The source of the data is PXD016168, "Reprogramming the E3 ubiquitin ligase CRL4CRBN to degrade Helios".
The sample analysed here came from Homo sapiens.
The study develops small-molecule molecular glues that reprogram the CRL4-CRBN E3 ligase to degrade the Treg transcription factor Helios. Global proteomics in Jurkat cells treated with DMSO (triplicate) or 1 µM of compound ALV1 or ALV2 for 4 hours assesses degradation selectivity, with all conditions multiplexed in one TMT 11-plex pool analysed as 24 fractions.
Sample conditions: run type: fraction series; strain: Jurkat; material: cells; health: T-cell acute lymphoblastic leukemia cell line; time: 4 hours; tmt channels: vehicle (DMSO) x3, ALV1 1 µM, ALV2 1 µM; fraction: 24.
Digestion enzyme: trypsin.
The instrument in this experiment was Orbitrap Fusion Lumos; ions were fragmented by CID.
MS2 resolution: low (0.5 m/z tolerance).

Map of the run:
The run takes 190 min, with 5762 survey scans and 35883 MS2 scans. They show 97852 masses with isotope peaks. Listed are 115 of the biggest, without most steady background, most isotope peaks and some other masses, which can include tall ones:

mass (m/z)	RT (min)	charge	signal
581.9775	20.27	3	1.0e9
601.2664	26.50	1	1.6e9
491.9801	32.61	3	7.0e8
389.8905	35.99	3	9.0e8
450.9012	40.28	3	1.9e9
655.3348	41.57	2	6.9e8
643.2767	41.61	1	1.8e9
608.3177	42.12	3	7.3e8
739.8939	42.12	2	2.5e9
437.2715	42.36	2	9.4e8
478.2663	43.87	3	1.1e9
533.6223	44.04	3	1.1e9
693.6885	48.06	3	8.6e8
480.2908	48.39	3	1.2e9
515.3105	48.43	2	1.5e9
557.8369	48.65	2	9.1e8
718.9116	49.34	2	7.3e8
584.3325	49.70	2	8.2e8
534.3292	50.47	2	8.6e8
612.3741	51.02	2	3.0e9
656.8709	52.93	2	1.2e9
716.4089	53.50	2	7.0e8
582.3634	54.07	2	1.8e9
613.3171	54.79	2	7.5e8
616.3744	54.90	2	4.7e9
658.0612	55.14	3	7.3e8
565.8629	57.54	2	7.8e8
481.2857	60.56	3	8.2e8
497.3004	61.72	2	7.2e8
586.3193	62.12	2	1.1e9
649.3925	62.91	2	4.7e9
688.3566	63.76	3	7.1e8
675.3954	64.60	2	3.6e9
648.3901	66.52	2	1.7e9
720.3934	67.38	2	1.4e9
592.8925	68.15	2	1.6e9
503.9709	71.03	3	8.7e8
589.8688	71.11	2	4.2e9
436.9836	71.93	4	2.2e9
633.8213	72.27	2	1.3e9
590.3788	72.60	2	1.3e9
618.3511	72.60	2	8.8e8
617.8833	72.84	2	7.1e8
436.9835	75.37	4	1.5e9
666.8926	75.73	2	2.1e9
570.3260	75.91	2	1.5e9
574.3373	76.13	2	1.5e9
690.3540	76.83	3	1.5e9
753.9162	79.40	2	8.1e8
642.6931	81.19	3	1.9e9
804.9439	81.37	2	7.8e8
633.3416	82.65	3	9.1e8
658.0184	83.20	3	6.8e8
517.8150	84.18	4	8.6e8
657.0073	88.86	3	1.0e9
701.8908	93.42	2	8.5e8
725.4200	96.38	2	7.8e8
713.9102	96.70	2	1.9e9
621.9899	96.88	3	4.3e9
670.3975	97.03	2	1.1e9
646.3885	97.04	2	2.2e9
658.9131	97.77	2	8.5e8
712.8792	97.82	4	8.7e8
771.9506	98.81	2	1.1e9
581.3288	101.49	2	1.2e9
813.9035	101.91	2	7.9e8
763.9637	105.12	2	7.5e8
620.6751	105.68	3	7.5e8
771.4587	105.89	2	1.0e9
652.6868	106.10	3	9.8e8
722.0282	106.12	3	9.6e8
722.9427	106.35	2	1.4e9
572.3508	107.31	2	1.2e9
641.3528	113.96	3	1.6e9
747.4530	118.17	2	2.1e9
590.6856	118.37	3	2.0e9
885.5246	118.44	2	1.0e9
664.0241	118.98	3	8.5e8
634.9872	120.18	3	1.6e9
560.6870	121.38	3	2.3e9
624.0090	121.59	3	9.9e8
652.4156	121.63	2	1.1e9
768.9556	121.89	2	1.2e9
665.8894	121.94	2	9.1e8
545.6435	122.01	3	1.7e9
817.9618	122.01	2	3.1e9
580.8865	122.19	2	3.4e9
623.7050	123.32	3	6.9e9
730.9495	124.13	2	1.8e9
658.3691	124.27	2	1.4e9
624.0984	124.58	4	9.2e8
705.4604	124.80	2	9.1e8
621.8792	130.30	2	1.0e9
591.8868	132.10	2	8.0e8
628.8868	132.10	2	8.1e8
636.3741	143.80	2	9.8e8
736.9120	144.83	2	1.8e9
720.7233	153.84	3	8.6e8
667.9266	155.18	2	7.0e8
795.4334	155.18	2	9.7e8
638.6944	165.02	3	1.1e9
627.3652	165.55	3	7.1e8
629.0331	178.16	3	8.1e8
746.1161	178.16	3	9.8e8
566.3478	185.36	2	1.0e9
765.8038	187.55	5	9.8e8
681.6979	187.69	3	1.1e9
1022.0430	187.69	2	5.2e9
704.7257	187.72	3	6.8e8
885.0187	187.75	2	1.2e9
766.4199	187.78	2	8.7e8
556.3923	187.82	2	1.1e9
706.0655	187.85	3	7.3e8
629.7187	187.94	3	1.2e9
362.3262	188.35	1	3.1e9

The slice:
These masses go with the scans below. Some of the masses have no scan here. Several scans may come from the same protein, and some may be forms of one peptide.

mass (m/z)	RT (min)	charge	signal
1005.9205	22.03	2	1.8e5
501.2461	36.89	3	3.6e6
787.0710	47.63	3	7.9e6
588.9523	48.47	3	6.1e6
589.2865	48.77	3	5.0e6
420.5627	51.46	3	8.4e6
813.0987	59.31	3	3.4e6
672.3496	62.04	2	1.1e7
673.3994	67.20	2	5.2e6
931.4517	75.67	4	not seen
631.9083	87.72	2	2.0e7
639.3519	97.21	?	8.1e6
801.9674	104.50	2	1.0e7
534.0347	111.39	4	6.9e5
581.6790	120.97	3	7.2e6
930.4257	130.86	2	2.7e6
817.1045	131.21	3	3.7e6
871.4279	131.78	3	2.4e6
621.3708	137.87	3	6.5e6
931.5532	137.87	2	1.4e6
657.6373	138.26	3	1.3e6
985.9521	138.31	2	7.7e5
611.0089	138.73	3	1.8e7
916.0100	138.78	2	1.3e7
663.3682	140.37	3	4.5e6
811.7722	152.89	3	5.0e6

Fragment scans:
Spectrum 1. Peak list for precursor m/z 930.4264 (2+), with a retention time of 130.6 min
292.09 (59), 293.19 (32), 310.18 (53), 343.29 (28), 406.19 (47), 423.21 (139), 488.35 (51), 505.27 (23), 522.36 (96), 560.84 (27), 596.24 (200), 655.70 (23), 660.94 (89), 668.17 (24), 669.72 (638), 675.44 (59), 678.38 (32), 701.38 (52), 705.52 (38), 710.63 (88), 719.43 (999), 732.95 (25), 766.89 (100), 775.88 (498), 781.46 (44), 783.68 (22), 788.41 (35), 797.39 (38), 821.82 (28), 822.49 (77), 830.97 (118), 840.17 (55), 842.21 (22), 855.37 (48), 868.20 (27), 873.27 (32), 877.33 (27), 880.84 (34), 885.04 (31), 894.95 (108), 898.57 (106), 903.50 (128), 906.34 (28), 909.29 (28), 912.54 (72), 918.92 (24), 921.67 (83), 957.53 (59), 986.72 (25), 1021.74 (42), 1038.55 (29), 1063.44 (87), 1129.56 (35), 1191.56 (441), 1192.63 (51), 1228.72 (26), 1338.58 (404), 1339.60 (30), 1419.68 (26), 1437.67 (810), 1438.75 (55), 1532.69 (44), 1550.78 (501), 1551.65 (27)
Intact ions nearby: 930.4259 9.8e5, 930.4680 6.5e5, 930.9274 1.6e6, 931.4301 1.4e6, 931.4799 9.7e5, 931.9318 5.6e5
Marked peaks: y(2) +QY 310.18 | y(3) +L 423.21 | y(4) +V 522.36 | y(7) +GAF 797.39 | y(8) +C(cam) 957.53 | b(4) 701.38 | b(5) +S 788.41 | b(6) +D 903.50 | b(7) +C(cam) 1063.44 | b(9) +GA 1191.56 | b(10) +F 1338.58 | b(11) +V 1437.67 | b(12) +L 1550.78 | y(2)-H2O 292.09 | y(3)-NH3 406.19 | y(4)-NH3 505.27 | b(11)-H2O 1419.68 | b(12)-H2O 1532.69 | precursor-H2O++ 921.67 | b(9) 13C 1192.63 | b(10) 13C 1339.60 | b(11) 13C 1438.75 | b(12) 13C 1551.65
Putative peptide: (tmt)-QNNDSDC(cam)GAFVLQY 99%
Protein: Sentrin-specific protease 3 (SENP3, Q9H4L4)

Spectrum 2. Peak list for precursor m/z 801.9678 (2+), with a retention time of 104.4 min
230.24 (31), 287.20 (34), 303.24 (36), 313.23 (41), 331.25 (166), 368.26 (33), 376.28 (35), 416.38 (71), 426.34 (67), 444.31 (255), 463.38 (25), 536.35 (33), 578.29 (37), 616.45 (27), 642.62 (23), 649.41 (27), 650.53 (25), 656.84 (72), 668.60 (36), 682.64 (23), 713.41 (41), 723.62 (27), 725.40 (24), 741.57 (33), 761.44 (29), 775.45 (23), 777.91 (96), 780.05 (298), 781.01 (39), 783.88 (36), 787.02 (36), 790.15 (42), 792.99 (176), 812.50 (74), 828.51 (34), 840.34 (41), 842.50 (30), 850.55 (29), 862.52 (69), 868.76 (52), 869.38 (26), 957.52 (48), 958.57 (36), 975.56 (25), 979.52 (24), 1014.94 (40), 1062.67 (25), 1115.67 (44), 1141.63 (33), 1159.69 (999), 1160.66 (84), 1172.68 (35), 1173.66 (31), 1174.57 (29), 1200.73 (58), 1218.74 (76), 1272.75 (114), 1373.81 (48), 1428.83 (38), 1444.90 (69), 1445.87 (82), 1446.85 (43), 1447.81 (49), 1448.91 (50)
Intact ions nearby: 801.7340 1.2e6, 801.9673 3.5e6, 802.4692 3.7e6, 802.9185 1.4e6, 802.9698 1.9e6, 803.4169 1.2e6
Marked peaks: y(7) 761.44 | y(8) +T 862.52 | y(9) +L 975.56 | y(10) +S 1062.67 | y(11) +P 1159.69 | y(12) +I 1272.75 | b(1) +(tmt)-T 331.25 | b(2) +I 444.31 | b(5) +PSL 741.57 | b(6) +T 842.50 | b(10) 1218.74 | b(12) +PL 1428.83 | y(3)-NH3 368.26 | y(9)-H2O 957.52 | y(11)-H2O 1141.63 | b(2)-H2O 426.34 | b(5)-H2O 723.62 | b(10)-H2O 1200.73 | a(1) 303.24 | a(2) 416.38 | precursor-H2O++ 792.99 | y(11) 13C 1160.66
Putative peptide: (tmt)-TIPSLTSTSTPLR 99%
Protein: Ubiquitin carboxyl-terminal hydrolase 37 (USP37, Q86T82)

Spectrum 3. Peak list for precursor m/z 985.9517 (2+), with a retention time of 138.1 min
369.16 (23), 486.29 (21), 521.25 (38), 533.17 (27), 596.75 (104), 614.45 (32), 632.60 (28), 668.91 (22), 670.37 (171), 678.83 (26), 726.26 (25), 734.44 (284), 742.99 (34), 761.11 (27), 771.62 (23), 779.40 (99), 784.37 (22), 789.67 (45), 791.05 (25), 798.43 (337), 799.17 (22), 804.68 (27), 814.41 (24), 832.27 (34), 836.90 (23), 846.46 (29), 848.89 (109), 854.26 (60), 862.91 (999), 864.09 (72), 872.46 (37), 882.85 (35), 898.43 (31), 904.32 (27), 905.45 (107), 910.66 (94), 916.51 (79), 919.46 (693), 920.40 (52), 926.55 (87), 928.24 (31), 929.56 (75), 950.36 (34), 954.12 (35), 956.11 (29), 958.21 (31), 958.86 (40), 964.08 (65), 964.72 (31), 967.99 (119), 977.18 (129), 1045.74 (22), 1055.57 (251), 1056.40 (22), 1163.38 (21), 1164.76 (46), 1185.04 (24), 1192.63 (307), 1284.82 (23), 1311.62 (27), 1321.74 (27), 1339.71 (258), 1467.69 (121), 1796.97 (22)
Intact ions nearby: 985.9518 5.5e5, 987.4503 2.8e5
Marked peaks: y(7) 916.51 | y(9) +FE 1192.63 | b(2) +(tmt)-YQ 521.25 | b(5) +EEF 926.55 | b(6) +E 1055.57 | b(8) +HF 1339.71 | b(8)++ 670.37 | b(9) +Q 1467.69 | b(9)++ 734.44 | b(10)++ +Q 798.43 | b(11)++ +E 862.91 | b(12)++ +L 919.46 | y(4)-H2O 486.29 | b(12)-H2O++ 910.66 | y(9)++ or b(7)++ 596.75 | b(4) or y(6) 779.40 | precursor-H2O++ 977.18 | b(6) 13C 1056.40
Putative peptide: (tmt)-YQEEFEHFQQELD 99%
Protein: Protein ERGIC-53 (LMAN1, P49257)

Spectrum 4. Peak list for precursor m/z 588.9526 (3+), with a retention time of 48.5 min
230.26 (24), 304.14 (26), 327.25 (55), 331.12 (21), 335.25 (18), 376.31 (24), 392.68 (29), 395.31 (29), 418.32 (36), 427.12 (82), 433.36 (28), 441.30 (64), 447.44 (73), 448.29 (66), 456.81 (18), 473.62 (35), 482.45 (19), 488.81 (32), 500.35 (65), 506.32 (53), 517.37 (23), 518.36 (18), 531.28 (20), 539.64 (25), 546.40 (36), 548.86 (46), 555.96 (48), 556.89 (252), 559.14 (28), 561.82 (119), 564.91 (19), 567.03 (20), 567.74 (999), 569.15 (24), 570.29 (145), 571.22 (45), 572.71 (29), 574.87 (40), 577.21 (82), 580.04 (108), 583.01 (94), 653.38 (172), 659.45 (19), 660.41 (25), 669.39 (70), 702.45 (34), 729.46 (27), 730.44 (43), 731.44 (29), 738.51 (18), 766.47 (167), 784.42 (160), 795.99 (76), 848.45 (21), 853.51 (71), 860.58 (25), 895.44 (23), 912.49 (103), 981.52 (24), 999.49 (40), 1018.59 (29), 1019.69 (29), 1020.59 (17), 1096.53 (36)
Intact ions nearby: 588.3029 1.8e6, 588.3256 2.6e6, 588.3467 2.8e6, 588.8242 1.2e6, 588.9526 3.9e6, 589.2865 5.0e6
Marked peaks: y(2) +ER 304.14 | y(3) +H 441.30 | y(4) +E 570.29 | y(5) +V 669.39 | y(6) +D 784.42 | y(6)++ 392.68 | y(7) +Q 912.49 | y(8) +S 999.49 | y(8)++ 500.35 | y(9)++ +L 556.89 | b(2) +(tmt)-EF 506.32 | b(3) +M(ox) 653.38 | b(4) +L 766.47 | b(5) +S 853.51 | b(6) +Q 981.52 | b(7) +D 1096.53 | b(11)++ 795.99 | y(7)-NH3 895.44 | precursor-H2O+++ 583.01 | y(4) 13C 571.22
Putative peptide: (tmt)-EFM(ox)LSQDVEHER 99%
Protein: Dual specificity protein kinase CLK1 (CLK1, P49759)

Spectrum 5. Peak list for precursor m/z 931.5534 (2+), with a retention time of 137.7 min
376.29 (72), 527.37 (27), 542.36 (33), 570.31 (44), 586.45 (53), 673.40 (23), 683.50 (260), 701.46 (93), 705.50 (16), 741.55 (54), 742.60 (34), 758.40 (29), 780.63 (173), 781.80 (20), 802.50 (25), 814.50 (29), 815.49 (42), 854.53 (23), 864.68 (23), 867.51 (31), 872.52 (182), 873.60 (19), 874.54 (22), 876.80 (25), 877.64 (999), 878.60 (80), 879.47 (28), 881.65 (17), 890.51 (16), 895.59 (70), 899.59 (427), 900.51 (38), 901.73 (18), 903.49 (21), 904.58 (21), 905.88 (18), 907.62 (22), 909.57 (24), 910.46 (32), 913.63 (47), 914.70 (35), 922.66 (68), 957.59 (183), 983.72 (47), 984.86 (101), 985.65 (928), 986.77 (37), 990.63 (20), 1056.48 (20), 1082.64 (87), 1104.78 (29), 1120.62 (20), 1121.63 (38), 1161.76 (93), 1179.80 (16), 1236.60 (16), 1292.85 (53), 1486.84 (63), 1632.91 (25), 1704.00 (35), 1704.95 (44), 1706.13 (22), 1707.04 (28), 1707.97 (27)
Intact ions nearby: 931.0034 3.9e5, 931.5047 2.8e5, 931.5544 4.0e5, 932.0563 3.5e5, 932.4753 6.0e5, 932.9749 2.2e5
Marked peaks: y(1) +K(tmt) 376.29 | y(3) +PI 586.45 | y(4) +P 683.50 | y(5) +P 780.63 | y(6) +P 877.64 | y(7) +L 990.63 | y(9) +GG 1104.78 | y(10) +G 1161.76 | y(11) +M 1292.85 | b(4) 570.31 | b(5) +M 701.46 | b(6) +G 758.40 | b(7) +G 815.49 | b(8) +G 872.52 | b(9) +L 985.65 | b(10) +P 1082.64 | b(11) +P 1179.80 | b(14) +PPI 1486.84 | b(8)-H2O 854.53 | a(4) 542.36 | a(5) 673.40 | a(9) 957.59 | precursor-H2O++ 922.66 | y(5) 13C 781.80 | b(8) 13C 873.60 | y(6) 13C 878.60 | b(9) 13C 986.77
Putative peptide: (tmt)-SGPVMGGGLPPPPIK(tmt) 99%
Protein: YTH domain-containing family protein 1 (YTHDF1, Q9BYJ9)

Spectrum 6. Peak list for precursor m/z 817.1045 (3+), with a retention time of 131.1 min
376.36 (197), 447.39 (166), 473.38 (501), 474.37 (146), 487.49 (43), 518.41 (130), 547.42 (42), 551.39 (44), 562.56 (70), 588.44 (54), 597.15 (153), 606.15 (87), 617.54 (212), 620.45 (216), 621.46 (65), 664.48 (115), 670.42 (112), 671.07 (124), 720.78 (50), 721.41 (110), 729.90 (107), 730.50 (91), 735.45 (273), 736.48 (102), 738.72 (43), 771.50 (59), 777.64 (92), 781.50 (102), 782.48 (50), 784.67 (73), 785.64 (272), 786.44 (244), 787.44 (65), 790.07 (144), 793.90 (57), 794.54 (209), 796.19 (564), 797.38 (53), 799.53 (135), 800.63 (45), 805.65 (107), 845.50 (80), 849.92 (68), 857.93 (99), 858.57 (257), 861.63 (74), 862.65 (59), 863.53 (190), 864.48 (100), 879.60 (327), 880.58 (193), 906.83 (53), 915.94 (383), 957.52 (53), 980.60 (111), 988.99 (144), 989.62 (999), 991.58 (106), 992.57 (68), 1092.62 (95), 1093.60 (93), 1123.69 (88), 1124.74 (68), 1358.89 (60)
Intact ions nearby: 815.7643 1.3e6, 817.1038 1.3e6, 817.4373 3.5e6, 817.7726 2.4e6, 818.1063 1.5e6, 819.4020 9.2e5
Marked peaks: y(1) +K(tmt) 376.36 | y(2) +P 473.38 | y(3) +M(ox) 620.45 | y(4) +D 735.45 | y(5) +Q 863.53 | y(6) +Q 991.58 | y(7) +T 1092.62 | y(12)++ 849.92 | b(3) +(tmt)-HLA 551.39 | b(4) +L 664.48 | b(6) +SQ 879.60 | b(8) +PF 1123.69 | b(8)++ 562.56 | b(9)++ +S 606.15 | b(11)++ +FT 729.90 | b(12)++ +Q 793.90 | b(13)++ +Q 857.93 | b(14)++ +D 915.94 | b(15)++ +M(ox) 988.99 | y(5)-H2O 845.50 | b(6)-H2O 861.63 | b(9)-H2O++ 597.15 | b(10)-H2O++ 670.42 | y(2) 13C 474.37 | y(3) 13C 621.46 | y(4) 13C 736.48 | y(5) 13C 864.48 | b(6) 13C 880.58 | y(6) 13C 992.57 | b(8) 13C 1124.74
Putative peptide: (tmt)-HLALSQPFSFTQQDM(ox)PK(tmt) 99%
Protein: Sentrin-specific protease 3 (SENP3, Q9H4L4)

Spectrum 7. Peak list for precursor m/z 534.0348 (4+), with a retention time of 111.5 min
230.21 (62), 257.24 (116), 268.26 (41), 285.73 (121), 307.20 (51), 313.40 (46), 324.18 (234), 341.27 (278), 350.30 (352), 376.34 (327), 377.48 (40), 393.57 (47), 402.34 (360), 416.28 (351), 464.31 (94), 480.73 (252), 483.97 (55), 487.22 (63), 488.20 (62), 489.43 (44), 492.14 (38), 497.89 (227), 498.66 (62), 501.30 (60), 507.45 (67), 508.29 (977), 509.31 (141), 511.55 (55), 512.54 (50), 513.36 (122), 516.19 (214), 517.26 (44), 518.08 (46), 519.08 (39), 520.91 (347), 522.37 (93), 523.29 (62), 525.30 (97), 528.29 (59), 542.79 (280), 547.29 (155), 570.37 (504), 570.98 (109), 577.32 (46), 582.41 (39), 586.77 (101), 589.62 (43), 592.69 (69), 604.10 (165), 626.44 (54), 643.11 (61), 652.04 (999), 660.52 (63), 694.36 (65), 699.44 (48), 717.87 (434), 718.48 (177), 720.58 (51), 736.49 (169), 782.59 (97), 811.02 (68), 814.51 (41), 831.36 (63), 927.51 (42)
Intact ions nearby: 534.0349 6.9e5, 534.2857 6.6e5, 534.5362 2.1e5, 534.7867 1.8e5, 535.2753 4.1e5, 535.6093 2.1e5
Marked peaks: y(1) +K(tmt) 376.34 | y(2) +H 513.36 | y(2)++ 257.24 | y(3) +G 570.37 | y(3)++ 285.73 | y(4) +E 699.44 | y(4)++ 350.30 | y(5) +D 814.51 | y(6) +L 927.51 | y(6)++ 464.31 | y(7)++ +I 520.91 | y(9)++ +YV 652.04 | y(10)++ +H 720.58 | y(10)+++ 480.73 | y(11)+++ +W 542.79 | b(2) +(tmt)-YD 508.29 | b(3) +W 694.36 | b(4) +H 831.36 | b(4)++ 416.28 | b(5)++ +Y 497.89 | b(6)++ +V 547.29 | b(7)++ +I 604.10 | b(8)++ +L 660.52 | b(9)++ +D 717.87 | b(10)++ +E 782.59 | b(11)++ +G 811.02 | b(12)+++ +H 586.77 | y(1) 13C 377.48 | b(2) 13C 509.31
Putative peptide: (tmt)-YDWHYVILDEGHK(tmt) 99%
Protein: DNA excision repair protein ERCC-6 (ERCC6, Q03468)

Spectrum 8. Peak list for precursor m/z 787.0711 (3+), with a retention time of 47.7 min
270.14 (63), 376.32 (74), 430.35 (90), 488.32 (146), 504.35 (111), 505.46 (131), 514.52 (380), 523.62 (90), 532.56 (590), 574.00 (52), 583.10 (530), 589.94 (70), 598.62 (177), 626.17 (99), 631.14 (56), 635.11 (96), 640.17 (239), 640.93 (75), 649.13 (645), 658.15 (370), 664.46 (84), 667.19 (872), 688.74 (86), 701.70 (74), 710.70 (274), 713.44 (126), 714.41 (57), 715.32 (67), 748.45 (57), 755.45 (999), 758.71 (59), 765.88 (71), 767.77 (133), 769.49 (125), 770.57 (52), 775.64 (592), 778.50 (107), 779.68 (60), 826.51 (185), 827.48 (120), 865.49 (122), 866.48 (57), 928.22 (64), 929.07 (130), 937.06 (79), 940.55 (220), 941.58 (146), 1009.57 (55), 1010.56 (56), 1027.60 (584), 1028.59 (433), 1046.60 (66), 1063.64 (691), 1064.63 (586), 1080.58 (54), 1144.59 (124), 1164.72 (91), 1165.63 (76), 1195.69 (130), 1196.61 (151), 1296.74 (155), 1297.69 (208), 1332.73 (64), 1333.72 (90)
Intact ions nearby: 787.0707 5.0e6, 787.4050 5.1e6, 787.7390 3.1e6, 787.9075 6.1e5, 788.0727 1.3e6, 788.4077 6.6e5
Marked peaks: y(1) +K(tmt) 376.32 | y(2) +Q 504.35 | y(3) +C(cam) 664.46 | y(4) +N 778.50 | y(5) +S 865.49 | y(7) +PT 1063.64 | y(7)++ 532.56 | y(8) +T 1164.72 | y(8)++ 583.10 | y(10) +PA 1332.73 | y(10)++ 667.19 | y(11)++ +S 710.70 | y(12)++ +N 767.77 | b(2) +(tmt)-EE 488.32 | b(5) +PGA 713.44 | b(6) +L 826.51 | b(7) +N 940.55 | b(8) +S 1027.60 | b(8)++ 514.52 | b(10) +PA 1195.69 | b(10)++ 598.62 | b(11) +T 1296.74 | b(11)++ 649.13 | y(7)-NH3 1046.60 | b(8)-H2O 1009.57 | b(8)-NH3 1010.56 | b(11)-H2O++ 640.17 | b(5) 13C 714.41 | y(4) 13C 779.68 | b(6) 13C 827.48 | y(5) 13C 866.48 | b(7) 13C 941.58 | b(8) 13C 1028.59 | y(7) 13C 1064.63 | y(8) 13C 1165.63
Putative peptide: (tmt)-EEPGALNSPATPTSNC(cam)QK(tmt) 99%
Protein: DENN domain-containing protein 1C (DENND1C, Q8IV53)

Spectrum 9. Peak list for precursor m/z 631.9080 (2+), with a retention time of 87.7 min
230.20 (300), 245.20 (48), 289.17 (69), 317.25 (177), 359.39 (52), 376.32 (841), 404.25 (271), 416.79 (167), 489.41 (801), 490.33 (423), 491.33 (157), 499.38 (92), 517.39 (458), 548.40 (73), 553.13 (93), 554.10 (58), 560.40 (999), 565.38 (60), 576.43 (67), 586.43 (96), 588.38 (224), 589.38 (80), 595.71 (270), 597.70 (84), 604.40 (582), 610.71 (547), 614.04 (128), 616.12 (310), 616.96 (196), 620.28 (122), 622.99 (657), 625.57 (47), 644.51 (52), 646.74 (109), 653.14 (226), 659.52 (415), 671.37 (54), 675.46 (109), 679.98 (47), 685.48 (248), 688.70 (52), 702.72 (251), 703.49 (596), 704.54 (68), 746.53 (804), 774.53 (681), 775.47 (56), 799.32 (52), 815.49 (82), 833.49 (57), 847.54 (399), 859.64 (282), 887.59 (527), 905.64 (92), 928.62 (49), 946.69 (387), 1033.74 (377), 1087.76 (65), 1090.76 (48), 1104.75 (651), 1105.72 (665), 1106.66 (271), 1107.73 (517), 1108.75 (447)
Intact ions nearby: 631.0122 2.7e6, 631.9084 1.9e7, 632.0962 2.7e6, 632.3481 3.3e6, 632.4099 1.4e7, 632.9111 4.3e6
Marked peaks: y(3) +ALK(tmt) 560.40 | y(4) +V 659.52 | y(5) +S 746.53 | y(6) +L 859.64 | y(7) +S 946.69 | b(1) +(tmt)-S 317.25 | b(2) +S 404.25 | b(3) +L 517.39 | b(4) +S 604.40 | b(5) +V 703.49 | b(6) +A 774.53 | b(7) +L 887.59 | y(1)-NH3 359.39 | y(7)-H2O 928.62 | b(3)-H2O 499.38 | b(4)-H2O 586.43 | b(5)-H2O 685.48 | a(1) 289.17 | a(4) 576.43 | a(5) 675.46 | y(1) or a(2) 376.32 | y(2) or a(3) 489.41 | precursor-H2O++ 622.99 | b(5) 13C 704.54 | b(6) 13C 775.47
Putative peptide: (tmt)-SSLSVALK(tmt) 99%
Protein: Transcription termination factor 1 (TTF1, Q15361)

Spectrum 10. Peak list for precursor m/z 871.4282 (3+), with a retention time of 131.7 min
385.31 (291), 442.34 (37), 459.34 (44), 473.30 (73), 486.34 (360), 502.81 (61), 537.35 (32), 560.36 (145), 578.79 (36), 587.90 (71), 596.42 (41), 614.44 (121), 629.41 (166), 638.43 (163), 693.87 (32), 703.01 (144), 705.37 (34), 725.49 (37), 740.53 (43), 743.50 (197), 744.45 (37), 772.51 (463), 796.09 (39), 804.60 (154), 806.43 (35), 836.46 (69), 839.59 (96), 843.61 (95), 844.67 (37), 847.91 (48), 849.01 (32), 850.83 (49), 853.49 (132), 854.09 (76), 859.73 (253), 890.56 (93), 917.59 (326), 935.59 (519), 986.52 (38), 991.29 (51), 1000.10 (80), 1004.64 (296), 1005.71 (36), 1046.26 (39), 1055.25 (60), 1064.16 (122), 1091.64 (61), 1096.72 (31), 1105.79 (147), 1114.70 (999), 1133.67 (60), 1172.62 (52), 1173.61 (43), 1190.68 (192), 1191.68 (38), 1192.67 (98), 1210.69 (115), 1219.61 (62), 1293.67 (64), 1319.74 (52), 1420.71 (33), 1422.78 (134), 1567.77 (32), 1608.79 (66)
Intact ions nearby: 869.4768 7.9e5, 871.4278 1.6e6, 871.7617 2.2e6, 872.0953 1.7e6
Marked peaks: y(3) +PLR 385.31 | y(4) +T 486.34 | y(5) +Q 614.44 | y(6) +E 743.50 | y(7) +F 890.56 | y(9) +EN 1133.67 | y(10) +G 1190.68 | y(11) +E 1319.74 | y(12) +T 1420.71 | b(3) +(tmt)-DGA 473.30 | b(4) +S 560.36 | b(6) +PF 804.60 | b(7) +I 917.59 | b(9) +SS 1091.64 | b(10) +T 1192.67 | b(11) +T 1293.67 | b(12) +E 1422.78 | b(13)++ +G 740.53 | b(16)++ +ENF 935.59 | b(17)++ +E 1000.10 | b(18)++ +Q 1064.16 | b(19)++ +T 1114.70 | b(21)++ +PL 1219.61 | y(6)-H2O 725.49 | y(10)-H2O 1172.62 | y(15)-H2O++ 839.59 | b(11)-H2O++ 638.43 | b(12)-H2O++ 703.01 | b(18)-H2O++ 1055.25 | b(19)-H2O++ 1105.79 | b(21)-H2O++ 1210.69 | a(5) 629.41 | y(8) or b(8) 1004.64 | y(6) 13C 744.45 | y(10) 13C 1191.68
Putative peptide: (tmt)-DGASPFISSTTEGENFEQTPLR 99%
Protein: DENN domain-containing protein 5A (DENND5A, Q6IQ26)

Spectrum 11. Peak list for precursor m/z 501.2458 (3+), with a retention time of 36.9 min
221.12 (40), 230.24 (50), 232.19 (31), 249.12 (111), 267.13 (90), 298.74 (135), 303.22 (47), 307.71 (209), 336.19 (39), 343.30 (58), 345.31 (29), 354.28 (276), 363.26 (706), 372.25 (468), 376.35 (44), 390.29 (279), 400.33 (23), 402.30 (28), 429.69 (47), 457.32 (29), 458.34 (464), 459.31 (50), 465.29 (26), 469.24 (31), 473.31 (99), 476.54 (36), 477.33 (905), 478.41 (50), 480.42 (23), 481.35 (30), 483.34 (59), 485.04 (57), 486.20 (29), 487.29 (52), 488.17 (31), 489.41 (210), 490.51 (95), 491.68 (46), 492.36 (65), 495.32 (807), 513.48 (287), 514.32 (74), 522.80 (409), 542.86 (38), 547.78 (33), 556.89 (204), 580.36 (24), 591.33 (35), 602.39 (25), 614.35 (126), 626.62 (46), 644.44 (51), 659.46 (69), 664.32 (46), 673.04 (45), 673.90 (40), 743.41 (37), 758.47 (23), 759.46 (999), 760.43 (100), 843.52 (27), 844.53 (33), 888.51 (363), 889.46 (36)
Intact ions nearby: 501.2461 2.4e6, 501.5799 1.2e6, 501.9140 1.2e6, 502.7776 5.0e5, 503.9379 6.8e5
Marked peaks: y(2) +GR 232.19 | y(3) +A 303.22 | y(4) +S 390.29 | y(5) +S 477.33 | y(6) +H 614.35 | y(6)++ 307.71 | y(7) +E 743.41 | y(7)++ 372.25 | y(9)++ +WD 522.80 | y(10)++ +D 580.36 | b(1) +(tmt)-L 343.30 | b(2) +D 458.34 | b(3) +W 644.44 | b(4) +D 759.46 | b(5) +E 888.51 | b(6)++ +H 513.48 | b(7)++ +S 556.89 | y(6)-H2O++ 298.74 | y(7)-H2O++ 363.26 | precursor-H2O+++ 495.32 | y(5) 13C 478.41 | b(4) 13C 760.43 | b(5) 13C 889.46
Putative peptide: (tmt)-LDWDEHSSAGR 99%
Protein: Dual specificity protein kinase CLK1 (CLK1, P49759) (or a close relative)

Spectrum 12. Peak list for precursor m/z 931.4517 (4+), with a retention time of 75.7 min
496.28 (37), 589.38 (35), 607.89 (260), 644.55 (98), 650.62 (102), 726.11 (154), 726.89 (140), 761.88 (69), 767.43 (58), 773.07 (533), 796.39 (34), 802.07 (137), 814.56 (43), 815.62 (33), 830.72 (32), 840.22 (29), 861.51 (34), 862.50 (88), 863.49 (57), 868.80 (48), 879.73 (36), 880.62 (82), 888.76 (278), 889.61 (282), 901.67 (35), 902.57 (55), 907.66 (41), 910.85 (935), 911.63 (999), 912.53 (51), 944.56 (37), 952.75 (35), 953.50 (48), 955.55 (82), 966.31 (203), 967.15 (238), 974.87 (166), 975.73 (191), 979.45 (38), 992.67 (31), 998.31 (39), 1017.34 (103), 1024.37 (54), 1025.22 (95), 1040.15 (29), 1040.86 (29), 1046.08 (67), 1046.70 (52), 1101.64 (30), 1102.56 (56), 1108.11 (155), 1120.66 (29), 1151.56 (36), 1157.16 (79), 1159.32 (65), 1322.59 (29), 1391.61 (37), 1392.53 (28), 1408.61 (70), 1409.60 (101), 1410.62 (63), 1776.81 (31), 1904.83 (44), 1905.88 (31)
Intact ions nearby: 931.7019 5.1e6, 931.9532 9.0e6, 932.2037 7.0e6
Marked peaks: y(5) 814.56 | y(11)++ 726.11 | y(15)++ 910.85 | y(16)++ +Q 974.87 | b(6) 589.38 | b(10) 861.51 | b(13) +GSD 1120.66 | b(16) +SNS 1408.61 | b(20)++ 888.76 | b(13)-H2O 1102.56 | b(16)-NH3 1391.61 | b(18)-H2O++ 773.07 | b(16)-NH3 13C 1392.53
Putative peptide: NAAFGQSGGAGSDSNSPGNVQPNSAPSVESHPVLEK(tmt) 90%
Protein: YTH domain-containing family protein 1 (YTHDF1, Q9BYJ9)

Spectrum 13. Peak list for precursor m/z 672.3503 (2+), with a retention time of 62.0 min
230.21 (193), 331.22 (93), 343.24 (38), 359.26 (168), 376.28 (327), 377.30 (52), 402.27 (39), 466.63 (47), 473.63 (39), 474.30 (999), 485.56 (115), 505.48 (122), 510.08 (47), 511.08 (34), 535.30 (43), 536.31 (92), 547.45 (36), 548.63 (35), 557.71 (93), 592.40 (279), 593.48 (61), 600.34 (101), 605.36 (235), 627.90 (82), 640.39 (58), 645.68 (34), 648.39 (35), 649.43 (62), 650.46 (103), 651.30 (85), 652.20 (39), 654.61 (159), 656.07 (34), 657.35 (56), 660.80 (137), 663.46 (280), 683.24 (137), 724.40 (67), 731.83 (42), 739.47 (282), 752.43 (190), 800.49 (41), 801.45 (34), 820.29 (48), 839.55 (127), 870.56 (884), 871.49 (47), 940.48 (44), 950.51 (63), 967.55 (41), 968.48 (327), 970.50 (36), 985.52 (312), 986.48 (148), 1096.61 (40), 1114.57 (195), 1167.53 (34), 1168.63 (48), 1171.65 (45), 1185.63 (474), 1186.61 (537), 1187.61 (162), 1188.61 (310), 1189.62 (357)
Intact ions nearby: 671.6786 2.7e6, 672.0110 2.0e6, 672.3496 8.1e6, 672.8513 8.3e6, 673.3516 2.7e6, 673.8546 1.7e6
Marked peaks: y(1) +K(tmt) 376.28 | y(2) +E 505.48 | y(3) +S 592.40 | y(4) +F 739.47 | y(5) +M 870.56 | y(6) +D 985.52 | b(1) +(tmt)-E 359.26 | b(2) +D 474.30 | b(3) +M 605.36 | b(4) +F 752.43 | b(5) +S 839.55 | b(6) +E 968.48 | y(6)-H2O 967.55 | b(6)-H2O 950.51 | a(1) 331.22 | a(4) 724.40 | a(6) 940.48 | precursor-H2O++ 663.46 | y(1) 13C 377.30 | y(3) 13C 593.48 | y(5) 13C 871.49 | y(6) 13C 986.48
Putative peptide: (tmt)-EDMFSEK(tmt) 99%
Protein: Isoform 3 of Transmembrane protein 131-like (TMEM131L, A2VDJ0-3) (or a close relative)

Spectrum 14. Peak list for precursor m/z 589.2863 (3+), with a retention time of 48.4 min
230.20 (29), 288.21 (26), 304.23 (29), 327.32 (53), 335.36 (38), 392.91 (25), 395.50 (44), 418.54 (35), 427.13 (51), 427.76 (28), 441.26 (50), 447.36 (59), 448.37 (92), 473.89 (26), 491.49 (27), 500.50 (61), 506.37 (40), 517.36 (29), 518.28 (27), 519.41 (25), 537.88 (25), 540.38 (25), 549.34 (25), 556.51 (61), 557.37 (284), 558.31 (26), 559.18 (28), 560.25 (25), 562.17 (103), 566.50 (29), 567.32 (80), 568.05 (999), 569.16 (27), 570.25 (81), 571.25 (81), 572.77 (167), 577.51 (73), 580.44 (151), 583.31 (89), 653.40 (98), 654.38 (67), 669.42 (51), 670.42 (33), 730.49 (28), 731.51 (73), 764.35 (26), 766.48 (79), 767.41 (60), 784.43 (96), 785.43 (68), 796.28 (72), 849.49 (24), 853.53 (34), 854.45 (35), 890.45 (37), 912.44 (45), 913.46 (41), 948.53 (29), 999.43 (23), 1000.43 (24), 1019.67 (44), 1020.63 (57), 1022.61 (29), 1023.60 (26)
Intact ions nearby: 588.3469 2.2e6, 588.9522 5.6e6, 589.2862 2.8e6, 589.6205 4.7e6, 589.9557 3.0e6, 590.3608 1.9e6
Marked peaks: y(2) +ER 304.23 | y(3) +H 441.26 | y(4) +E 570.25 | y(5) +V 669.42 | y(6) +D 784.43 | y(6)++ 392.91 | y(7) +Q 912.44 | y(8) +S 999.43 | b(2) +(tmt)-EF 506.37 | b(3) +M(ox) 653.40 | b(4) +L 766.48 | b(5) +S 853.53 | precursor-H2O+++ 583.31
Putative peptide: (tmt)-EFM(ox)LSQDVEHER picked at isotope +1 99%
Protein: Dual specificity protein kinase CLK1 (CLK1, P49759)

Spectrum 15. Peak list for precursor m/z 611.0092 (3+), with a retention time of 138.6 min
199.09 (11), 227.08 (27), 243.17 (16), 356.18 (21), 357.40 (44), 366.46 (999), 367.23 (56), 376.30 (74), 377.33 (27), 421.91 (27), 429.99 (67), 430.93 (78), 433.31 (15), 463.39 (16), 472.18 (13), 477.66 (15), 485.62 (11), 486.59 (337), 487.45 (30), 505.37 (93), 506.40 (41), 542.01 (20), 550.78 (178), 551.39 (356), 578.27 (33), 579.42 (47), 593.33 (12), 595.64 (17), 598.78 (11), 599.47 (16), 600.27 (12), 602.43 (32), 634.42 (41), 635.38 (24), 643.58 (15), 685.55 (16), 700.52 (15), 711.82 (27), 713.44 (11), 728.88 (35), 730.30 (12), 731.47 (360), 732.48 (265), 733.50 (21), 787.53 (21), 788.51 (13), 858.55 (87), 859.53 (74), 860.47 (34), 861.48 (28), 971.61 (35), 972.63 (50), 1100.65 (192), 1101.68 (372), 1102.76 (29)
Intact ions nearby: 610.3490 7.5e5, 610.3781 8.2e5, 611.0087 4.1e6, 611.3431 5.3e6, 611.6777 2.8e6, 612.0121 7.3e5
Marked peaks: y(1) +K(tmt) 376.30 | y(2) +E 505.37 | y(3) +E 634.42 | y(4) +P 731.47 | y(4)++ 366.46 | y(5)++ +E 430.93 | b(5) 787.53 | b(6) +A 858.55 | b(6)++ 429.99 | b(7) +L 971.61 | b(7)++ 486.59 | b(8) +E 1100.65 | b(8)++ 550.78 | b(8)-H2O++ 542.01 | y(1) 13C 377.33 | y(2) 13C 506.40 | b(5) 13C 788.51
Putative peptide: (tmt)-LESLDALEPEEK(tmt) 99%
Protein: Kinesin-like protein KIF22 (KIF22, Q14807)

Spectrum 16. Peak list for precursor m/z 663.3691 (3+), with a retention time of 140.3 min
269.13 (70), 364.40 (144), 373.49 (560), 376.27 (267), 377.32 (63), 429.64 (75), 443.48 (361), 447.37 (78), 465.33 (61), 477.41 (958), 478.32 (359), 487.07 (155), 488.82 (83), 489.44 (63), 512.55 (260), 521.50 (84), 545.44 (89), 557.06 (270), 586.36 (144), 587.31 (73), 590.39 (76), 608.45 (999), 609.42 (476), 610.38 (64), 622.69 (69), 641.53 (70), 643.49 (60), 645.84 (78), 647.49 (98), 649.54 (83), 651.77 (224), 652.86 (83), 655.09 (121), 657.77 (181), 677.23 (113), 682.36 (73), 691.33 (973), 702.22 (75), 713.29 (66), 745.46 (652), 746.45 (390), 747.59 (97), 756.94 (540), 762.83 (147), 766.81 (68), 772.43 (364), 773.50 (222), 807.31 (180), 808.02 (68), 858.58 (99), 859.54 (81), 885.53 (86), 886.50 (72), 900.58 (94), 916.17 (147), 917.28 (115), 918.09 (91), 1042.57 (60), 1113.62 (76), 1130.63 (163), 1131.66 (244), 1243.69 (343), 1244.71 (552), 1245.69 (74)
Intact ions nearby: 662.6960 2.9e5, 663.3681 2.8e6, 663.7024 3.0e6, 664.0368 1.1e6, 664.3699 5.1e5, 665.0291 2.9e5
Marked peaks: y(1) +K(tmt) 376.27 | y(2) +T 477.41 | y(3) +M 608.45 | y(4) +H 745.46 | y(4)++ 373.49 | y(5) +I 858.58 | y(6)++ +A 465.33 | b(3) +(tmt)-NIE 586.36 | b(4) +G 643.49 | b(5) +E 772.43 | b(6) +L 885.53 | b(7)++ +S 487.07 | b(9) +SA 1130.63 | b(10) +I 1243.69 | b(11)++ +H 691.33 | b(13)++ +MT 807.31 | y(3)-H2O 590.39 | b(8)-NH3 1042.57 | b(8)-H2O++ 521.50 | b(9)-NH3 1113.62 | b(9)-H2O++ 557.06 | b(6)++ or y(10)-H2O+++ 443.48 | precursor-H2O+++ 657.77 | y(1) 13C 377.32 | y(2) 13C 478.32 | b(3) 13C 587.31 | y(3) 13C 609.42 | y(4) 13C 746.45 | b(5) 13C 773.50
Putative peptide: (tmt)-NIEGELSSAIHMTK(tmt) 99%
Protein: Bridge-like lipid transfer protein family member 3A (BLTP3A, Q6BDS2)

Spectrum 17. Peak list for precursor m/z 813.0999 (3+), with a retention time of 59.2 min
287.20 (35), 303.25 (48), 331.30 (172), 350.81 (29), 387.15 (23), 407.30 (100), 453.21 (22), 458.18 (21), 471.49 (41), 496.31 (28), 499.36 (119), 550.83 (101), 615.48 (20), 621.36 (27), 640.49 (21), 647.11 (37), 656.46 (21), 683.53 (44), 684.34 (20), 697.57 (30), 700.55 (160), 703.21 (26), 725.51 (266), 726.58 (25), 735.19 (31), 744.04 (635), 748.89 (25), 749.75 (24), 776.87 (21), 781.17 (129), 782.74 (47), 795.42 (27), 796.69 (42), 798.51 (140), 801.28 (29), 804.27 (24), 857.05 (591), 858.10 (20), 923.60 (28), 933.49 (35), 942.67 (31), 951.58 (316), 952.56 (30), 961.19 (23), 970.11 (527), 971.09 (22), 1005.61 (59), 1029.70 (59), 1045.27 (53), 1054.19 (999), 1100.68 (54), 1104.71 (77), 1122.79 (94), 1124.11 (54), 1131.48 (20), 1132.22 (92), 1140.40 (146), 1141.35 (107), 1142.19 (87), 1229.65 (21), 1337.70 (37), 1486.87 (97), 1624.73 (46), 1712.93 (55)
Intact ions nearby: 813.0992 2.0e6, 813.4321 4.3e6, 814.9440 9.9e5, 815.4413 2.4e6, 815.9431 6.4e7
Marked peaks: y(4) 700.55 | y(4)++ 350.81 | y(5)++ +L 407.30 | y(6) +E 942.67 | y(7) +S 1029.70 | y(8) +A 1100.68 | y(8)++ 550.83 | y(9) +E 1229.65 | y(9)++ 615.48 | y(11) +PC(cam) 1486.87 | y(11)++ 744.04 | y(13) +PE 1712.93 | y(13)++ 857.05 | y(15)++ +PE 970.11 | y(16)++ +A 1005.61 | y(17)++ +P 1054.19 | b(1) +(tmt)-T 331.30 | b(3) +PA 499.36 | b(5) +PE 725.51 | b(7) +PE 951.58 | b(10) +PC(cam)E 1337.70 | b(13) +ASE 1624.73 | b(17)++ 1132.22 | y(4)-NH3 683.53 | y(5)-NH3 796.69 | y(15)-H2O++ 961.19 | y(17)-H2O++ 1045.27 | b(7)-H2O 933.49 | a(1) 303.25 | a(7) 923.60 | y(4)-NH3 13C 684.34 | b(5) 13C 726.58 | b(7) 13C 952.56
Putative peptide: (tmt)-TPAPEPEPC(cam)EASELPAK(tmt)R 99%
Protein: Cip1-interacting zinc finger protein (CIZ1, Q9ULV3)

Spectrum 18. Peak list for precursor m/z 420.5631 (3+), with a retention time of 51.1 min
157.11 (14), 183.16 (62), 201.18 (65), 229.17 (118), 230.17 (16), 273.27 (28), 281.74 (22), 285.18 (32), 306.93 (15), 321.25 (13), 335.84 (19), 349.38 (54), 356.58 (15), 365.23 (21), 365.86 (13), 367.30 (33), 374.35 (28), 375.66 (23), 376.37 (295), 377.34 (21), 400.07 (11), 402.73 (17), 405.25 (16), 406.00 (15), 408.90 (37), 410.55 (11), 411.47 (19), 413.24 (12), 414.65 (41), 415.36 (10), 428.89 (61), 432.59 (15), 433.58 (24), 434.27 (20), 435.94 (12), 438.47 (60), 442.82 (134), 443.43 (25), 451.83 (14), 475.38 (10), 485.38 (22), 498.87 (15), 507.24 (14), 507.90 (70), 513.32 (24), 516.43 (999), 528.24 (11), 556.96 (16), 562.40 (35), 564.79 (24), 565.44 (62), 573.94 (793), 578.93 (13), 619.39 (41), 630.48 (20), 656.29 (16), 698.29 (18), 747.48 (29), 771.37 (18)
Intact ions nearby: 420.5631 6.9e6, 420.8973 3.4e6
Marked peaks: y(1) +K(tmt) 376.37 | y(2) +W 562.40 | y(2)++ 281.74 | y(3) +G 619.39 | y(4) +Q 747.48 | y(4)++ 374.35 | y(6)++ +FH 516.43 | y(7)++ +D 573.94 | b(2) +LD 229.17 | b(4) +FH 513.32 | a(2) 201.18 | y(5)++ or b(7)++ 442.82 | y(1) 13C 377.34
Putative peptide: LDFHQGWK(tmt) 99%
Protein: Sentrin-specific protease 3 (SENP3, Q9H4L4)

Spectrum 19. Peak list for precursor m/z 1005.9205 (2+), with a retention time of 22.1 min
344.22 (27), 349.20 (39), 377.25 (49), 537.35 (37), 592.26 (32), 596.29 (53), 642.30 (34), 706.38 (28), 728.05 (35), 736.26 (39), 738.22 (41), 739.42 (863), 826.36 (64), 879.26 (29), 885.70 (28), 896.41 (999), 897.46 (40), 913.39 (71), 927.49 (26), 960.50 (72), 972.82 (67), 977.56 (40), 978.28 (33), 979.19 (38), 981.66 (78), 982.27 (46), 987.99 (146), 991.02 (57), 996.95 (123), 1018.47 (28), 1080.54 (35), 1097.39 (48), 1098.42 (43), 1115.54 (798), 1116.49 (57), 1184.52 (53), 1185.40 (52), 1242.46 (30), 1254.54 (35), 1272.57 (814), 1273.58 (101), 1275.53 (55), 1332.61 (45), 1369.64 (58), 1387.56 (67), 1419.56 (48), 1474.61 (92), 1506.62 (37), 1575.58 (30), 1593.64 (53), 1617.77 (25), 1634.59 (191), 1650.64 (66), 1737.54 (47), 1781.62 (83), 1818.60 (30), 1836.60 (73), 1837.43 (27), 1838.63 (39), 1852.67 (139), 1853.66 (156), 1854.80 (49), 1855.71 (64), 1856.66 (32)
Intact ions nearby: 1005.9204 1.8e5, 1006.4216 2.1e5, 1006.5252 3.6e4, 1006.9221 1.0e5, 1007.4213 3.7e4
Marked peaks: y(6) 592.26 | y(9) +C(cam)GS 896.41 | y(13) 1272.57 | y(14) +D 1387.56 | y(15) +S 1474.61 | y(16) +C(cam) 1634.59 | b(1) +(tmt)-F 377.25 | b(2) +C(cam) 537.35 | b(4) +SD 739.42 | b(5) +S 826.36 | b(6) +S 913.39 | b(8) +SD 1115.54 | b(9) +C(cam) 1275.53 | b(10) +G 1332.61 | b(11) +S 1419.56 | b(12) +S 1506.62 | b(13) +S 1593.64 | b(14) +G 1650.64 | b(15) +S 1737.54 | b(16) +V 1836.60 | y(3)-NH3 344.22 | y(11)-H2O 1080.54 | y(13)-H2O 1254.54 | y(14)-H2O 1369.64 | b(8)-H2O 1097.39 | b(13)-H2O 1575.58 | a(1) 349.20 | a(3) 596.29 | precursor-H2O++ 996.95 | y(9) 13C 897.46 | b(8) 13C 1116.49 | y(13) 13C 1273.58 | b(16) 13C 1837.43
Putative peptide: (tmt)-FC(cam)SDSSSDC(cam)GSSSGSVR 99%
Protein: Isoform 3 of Transmembrane protein 131-like (TMEM131L, A2VDJ0-3) (or a close relative)

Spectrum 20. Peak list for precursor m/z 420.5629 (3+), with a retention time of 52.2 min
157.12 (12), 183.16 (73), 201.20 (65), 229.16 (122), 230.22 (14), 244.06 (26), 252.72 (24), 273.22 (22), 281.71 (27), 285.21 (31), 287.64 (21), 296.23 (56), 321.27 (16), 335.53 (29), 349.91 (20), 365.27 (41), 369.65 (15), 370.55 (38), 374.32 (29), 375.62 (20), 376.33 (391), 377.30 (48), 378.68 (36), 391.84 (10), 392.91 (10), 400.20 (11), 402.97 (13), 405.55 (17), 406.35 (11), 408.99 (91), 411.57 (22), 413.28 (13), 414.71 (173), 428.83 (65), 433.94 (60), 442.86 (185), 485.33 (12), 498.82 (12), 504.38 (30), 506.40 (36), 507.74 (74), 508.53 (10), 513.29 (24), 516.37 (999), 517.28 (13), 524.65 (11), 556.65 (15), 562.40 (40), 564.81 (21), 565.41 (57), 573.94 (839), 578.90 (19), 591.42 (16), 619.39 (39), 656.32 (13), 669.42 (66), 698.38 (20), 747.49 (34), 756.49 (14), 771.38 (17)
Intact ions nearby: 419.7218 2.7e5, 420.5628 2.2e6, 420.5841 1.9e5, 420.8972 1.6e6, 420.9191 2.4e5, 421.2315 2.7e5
Same precursor as scan 18. The peaks in common include that scan's y(1), y(2), y(2)++, y(3), y(4), y(4)++, y(6)++ and y(7)++.
Marked peaks: y(1) +K(tmt) 376.33 | y(2) +W 562.40 | y(2)++ 281.71 | y(3) +G 619.39 | y(4) +Q 747.49 | y(4)++ 374.32 | y(6)++ +FH 516.37 | y(7)++ +D 573.94 | b(2) +LD 229.16 | b(4) +FH 513.29 | b(6) +QG 698.38 | a(2) 201.20 | b(7)++ or y(5)++ 442.86 | precursor-H2O+++ 414.71 | y(1) 13C 377.30
Putative peptide: LDFHQGWK(tmt) 99%
Protein: Sentrin-specific protease 3 (SENP3, Q9H4L4)

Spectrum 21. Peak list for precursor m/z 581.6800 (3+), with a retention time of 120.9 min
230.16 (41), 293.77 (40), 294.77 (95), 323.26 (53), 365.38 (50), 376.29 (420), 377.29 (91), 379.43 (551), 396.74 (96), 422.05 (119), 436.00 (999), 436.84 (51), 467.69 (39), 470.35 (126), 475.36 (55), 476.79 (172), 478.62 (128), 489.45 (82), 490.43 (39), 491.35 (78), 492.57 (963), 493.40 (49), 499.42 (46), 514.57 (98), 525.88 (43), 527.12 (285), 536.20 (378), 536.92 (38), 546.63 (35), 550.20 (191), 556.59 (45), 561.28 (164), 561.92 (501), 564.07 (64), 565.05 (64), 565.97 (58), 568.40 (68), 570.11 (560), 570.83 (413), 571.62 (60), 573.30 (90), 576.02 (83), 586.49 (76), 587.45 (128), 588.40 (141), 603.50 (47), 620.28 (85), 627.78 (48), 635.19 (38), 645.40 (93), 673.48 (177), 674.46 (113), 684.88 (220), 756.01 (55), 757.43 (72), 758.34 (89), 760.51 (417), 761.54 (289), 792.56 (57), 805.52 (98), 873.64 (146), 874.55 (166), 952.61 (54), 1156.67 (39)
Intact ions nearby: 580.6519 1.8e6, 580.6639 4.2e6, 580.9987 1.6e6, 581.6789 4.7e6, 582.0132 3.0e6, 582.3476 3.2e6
Marked peaks: y(1) +K(tmt) 376.29 | y(2) +L 489.45 | y(3) +P 586.49 | y(3)++ 293.77 | y(4) +S 673.48 | y(5) +S 760.51 | y(6) +I 873.64 | b(3) +(tmt)-DFQ 620.28 | b(4) +H 757.43 | b(4)++ 379.43 | b(5)++ +L 436.00 | b(6)++ +I 492.57 | b(7)++ +S 536.20 | b(9)++ +SP 627.78 | y(3)-H2O 568.40 | precursor-H2O+++ 576.02 | y(1) 13C 377.29
Putative peptide: (tmt)-DFQHLISSPLK(tmt) 99%
Protein: Transcription termination factor 1 (TTF1, Q15361)

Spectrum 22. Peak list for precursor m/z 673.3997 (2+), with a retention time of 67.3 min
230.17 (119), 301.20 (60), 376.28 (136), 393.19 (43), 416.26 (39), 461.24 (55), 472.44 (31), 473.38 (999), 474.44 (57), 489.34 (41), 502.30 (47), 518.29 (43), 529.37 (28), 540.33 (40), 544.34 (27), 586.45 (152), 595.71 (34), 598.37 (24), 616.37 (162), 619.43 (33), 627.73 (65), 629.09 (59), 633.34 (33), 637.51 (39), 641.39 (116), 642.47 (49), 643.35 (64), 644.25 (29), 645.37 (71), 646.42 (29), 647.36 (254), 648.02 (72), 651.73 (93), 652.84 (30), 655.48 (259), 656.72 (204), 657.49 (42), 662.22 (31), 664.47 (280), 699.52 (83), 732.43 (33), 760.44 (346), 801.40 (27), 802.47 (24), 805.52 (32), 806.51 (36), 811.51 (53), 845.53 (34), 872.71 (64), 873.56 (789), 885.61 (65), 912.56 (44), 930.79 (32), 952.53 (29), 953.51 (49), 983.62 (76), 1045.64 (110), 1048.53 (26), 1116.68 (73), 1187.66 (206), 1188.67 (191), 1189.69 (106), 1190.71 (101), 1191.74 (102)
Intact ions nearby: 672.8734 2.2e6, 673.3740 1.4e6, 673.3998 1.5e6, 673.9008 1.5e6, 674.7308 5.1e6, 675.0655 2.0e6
Marked peaks: y(1) +K(tmt) 376.28 | y(2) +P 473.38 | y(3) +I 586.45 | y(4) +I 699.52 | y(6) +GE 885.61 | y(7) +C(cam) 1045.64 | b(1) +(tmt)-A 301.20 | b(2) +C(cam) 461.24 | b(3) +G 518.29 | b(4) +E 647.36 | b(5) +I 760.44 | b(6) +I 873.56 | y(5)-NH3 811.51 | b(7)-H2O 952.53 | a(5) 732.43 | a(6) 845.53 | precursor-H2O++ 664.47 | y(2) 13C 474.44
Putative peptide: (tmt)-AC(cam)GEIIPK(tmt) 99%
Protein: Ubiquitin carboxyl-terminal hydrolase 37 (USP37, Q86T82)

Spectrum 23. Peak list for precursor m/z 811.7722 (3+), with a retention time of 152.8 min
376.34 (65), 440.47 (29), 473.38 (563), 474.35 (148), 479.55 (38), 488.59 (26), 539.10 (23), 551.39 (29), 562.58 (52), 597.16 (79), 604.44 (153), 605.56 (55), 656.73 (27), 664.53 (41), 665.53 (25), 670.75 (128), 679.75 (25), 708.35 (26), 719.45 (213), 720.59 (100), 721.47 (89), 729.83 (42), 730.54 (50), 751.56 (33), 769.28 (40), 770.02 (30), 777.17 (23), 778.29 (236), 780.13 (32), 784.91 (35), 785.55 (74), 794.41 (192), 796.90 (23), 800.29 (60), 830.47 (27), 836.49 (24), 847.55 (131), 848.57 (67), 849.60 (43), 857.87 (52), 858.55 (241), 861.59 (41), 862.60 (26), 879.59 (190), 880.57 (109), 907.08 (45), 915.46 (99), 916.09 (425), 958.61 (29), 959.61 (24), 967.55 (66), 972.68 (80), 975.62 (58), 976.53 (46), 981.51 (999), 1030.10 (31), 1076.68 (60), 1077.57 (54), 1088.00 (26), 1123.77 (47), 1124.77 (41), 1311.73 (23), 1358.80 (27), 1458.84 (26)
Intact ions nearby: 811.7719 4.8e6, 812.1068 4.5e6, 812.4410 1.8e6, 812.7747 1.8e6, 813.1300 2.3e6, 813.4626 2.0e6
Relative to scan 6, the neutral mass is about 16.00 Da lighter. Shared peaks include scan 6's b(3), b(4), b(6), b(8), b(8)++, b(14)++, y(1) and y(2). Moved by the same mass: scan 6's y(3) to 604.44, y(4) to 719.45, y(5) to 847.55, y(6) to 975.62, y(7) to 1076.68.
Marked peaks: y(1) +K(tmt) 376.34 | y(2) +P 473.38 | y(3) +M 604.44 | y(4) +D 719.45 | y(5) +Q 847.55 | y(6) +Q 975.62 | y(7) +T 1076.68 | y(11)++ 778.29 | b(3) +(tmt)-HLA 551.39 | b(4) +L 664.53 | b(5) +S 751.56 | b(6) +Q 879.59 | b(6)++ 440.47 | b(8) +PF 1123.77 | b(8)++ 562.58 | b(11) +SFT 1458.84 | b(12)++ +Q 794.41 | b(14)++ +QD 915.46 | y(5)-NH3 830.47 | b(6)-H2O 861.59 | b(10)-H2O++ or b(10)-NH3++ 670.75 | y(2) 13C 474.35 | y(3) 13C 605.56 | y(4) 13C 720.59 | y(5) 13C 848.57 | b(6) 13C 880.57 | b(8) 13C 1124.77
Putative peptide: (tmt)-HLALSQPFSFTQQDMPK(tmt) 99%
Protein: Sentrin-specific protease 3 (SENP3, Q9H4L4)

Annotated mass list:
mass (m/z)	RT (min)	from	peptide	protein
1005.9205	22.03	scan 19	(tmt)-FC(cam)SDSSSDC(cam)GSSSGSVR	TMEM131L (or a close relative)
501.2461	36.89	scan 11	(tmt)-LDWDEHSSAGR	CLK1 (or a close relative)
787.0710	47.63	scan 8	(tmt)-EEPGALNSPATPTSNC(cam)QK(tmt)	DENND1C
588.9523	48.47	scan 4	(tmt)-EFM(ox)LSQDVEHER	CLK1
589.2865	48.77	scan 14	(tmt)-EFM(ox)LSQDVEHER picked at isotope +1	CLK1
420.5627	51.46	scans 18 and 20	LDFHQGWK(tmt)	SENP3
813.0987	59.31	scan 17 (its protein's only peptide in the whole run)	(tmt)-TPAPEPEPC(cam)EASELPAK(tmt)R	CIZ1 (rests on one peptide)
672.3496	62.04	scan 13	(tmt)-EDMFSEK(tmt)	TMEM131L (or a close relative)
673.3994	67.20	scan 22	(tmt)-AC(cam)GEIIPK(tmt)	USP37
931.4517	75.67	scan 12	NAAFGQSGGAGSDSNSPGNVQPNSAPSVESHPVLEK(tmt)	YTHDF1
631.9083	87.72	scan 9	(tmt)-SSLSVALK(tmt)	TTF1
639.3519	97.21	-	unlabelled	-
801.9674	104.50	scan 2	(tmt)-TIPSLTSTSTPLR	USP37
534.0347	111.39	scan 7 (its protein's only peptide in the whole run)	(tmt)-YDWHYVILDEGHK(tmt)	ERCC6 (rests on one peptide)
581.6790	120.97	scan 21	(tmt)-DFQHLISSPLK(tmt)	TTF1
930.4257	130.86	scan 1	(tmt)-QNNDSDC(cam)GAFVLQY	SENP3
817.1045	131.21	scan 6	(tmt)-HLALSQPFSFTQQDM(ox)PK(tmt)	SENP3
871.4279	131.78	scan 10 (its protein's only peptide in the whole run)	(tmt)-DGASPFISSTTEGENFEQTPLR	DENND5A (rests on one peptide)
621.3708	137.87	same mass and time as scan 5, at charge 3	(tmt)-SGPVMGGGLPPPPIK(tmt)	YTHDF1
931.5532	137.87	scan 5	(tmt)-SGPVMGGGLPPPPIK(tmt)	YTHDF1
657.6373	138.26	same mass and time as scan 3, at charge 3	(tmt)-YQEEFEHFQQELD	LMAN1
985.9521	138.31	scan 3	(tmt)-YQEEFEHFQQELD	LMAN1
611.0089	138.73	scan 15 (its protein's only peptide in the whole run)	(tmt)-LESLDALEPEEK(tmt)	KIF22 (rests on one peptide)
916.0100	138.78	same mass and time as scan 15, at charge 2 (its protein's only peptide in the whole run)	(tmt)-LESLDALEPEEK(tmt)	KIF22 (rests on one peptide)
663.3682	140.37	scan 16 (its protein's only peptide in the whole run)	(tmt)-NIEGELSSAIHMTK(tmt)	BLTP3A (rests on one peptide)
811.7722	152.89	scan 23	(tmt)-HLALSQPFSFTQQDMPK(tmt)	SENP3

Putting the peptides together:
- Scans 1, 6, 18, 20 and 23: 3 peptides of Sentrin-specific protease 3 (SENP3, Q9H4L4). These scans cover residues 509-516, 526-539 and 542-558 of its 574 residues.
- Scans 2 and 22: 2 peptides of Ubiquitin carboxyl-terminal hydrolase 37 (USP37, Q86T82). These scans cover residues 182-194 and 491-498 of its 979 residues.
- Scans 4, 11 and 14: 2 peptides of Dual specificity protein kinase CLK1 (CLK1, P49759). These scans cover residues 417-427 and 438-449 of its 484 residues. 1 of the peptides could also come from a close relative.
- Scans 5 and 12: 2 peptides of YTH domain-containing family protein 1 (YTHDF1, Q9BYJ9). These scans cover residues 252-266 and 335-370 of its 559 residues.
- Scans 9 and 21: 2 peptides of Transcription termination factor 1 (TTF1, Q15361). These scans cover residues 58-68 and 649-656 of its 905 residues.
- Scans 13 and 19: 2 peptides of Isoform 3 of Transmembrane protein 131-like (TMEM131L, A2VDJ0-3). These scans cover residues 1092-1098 and 1217-1233 of its 1526 residues. Each could also come from a close relative.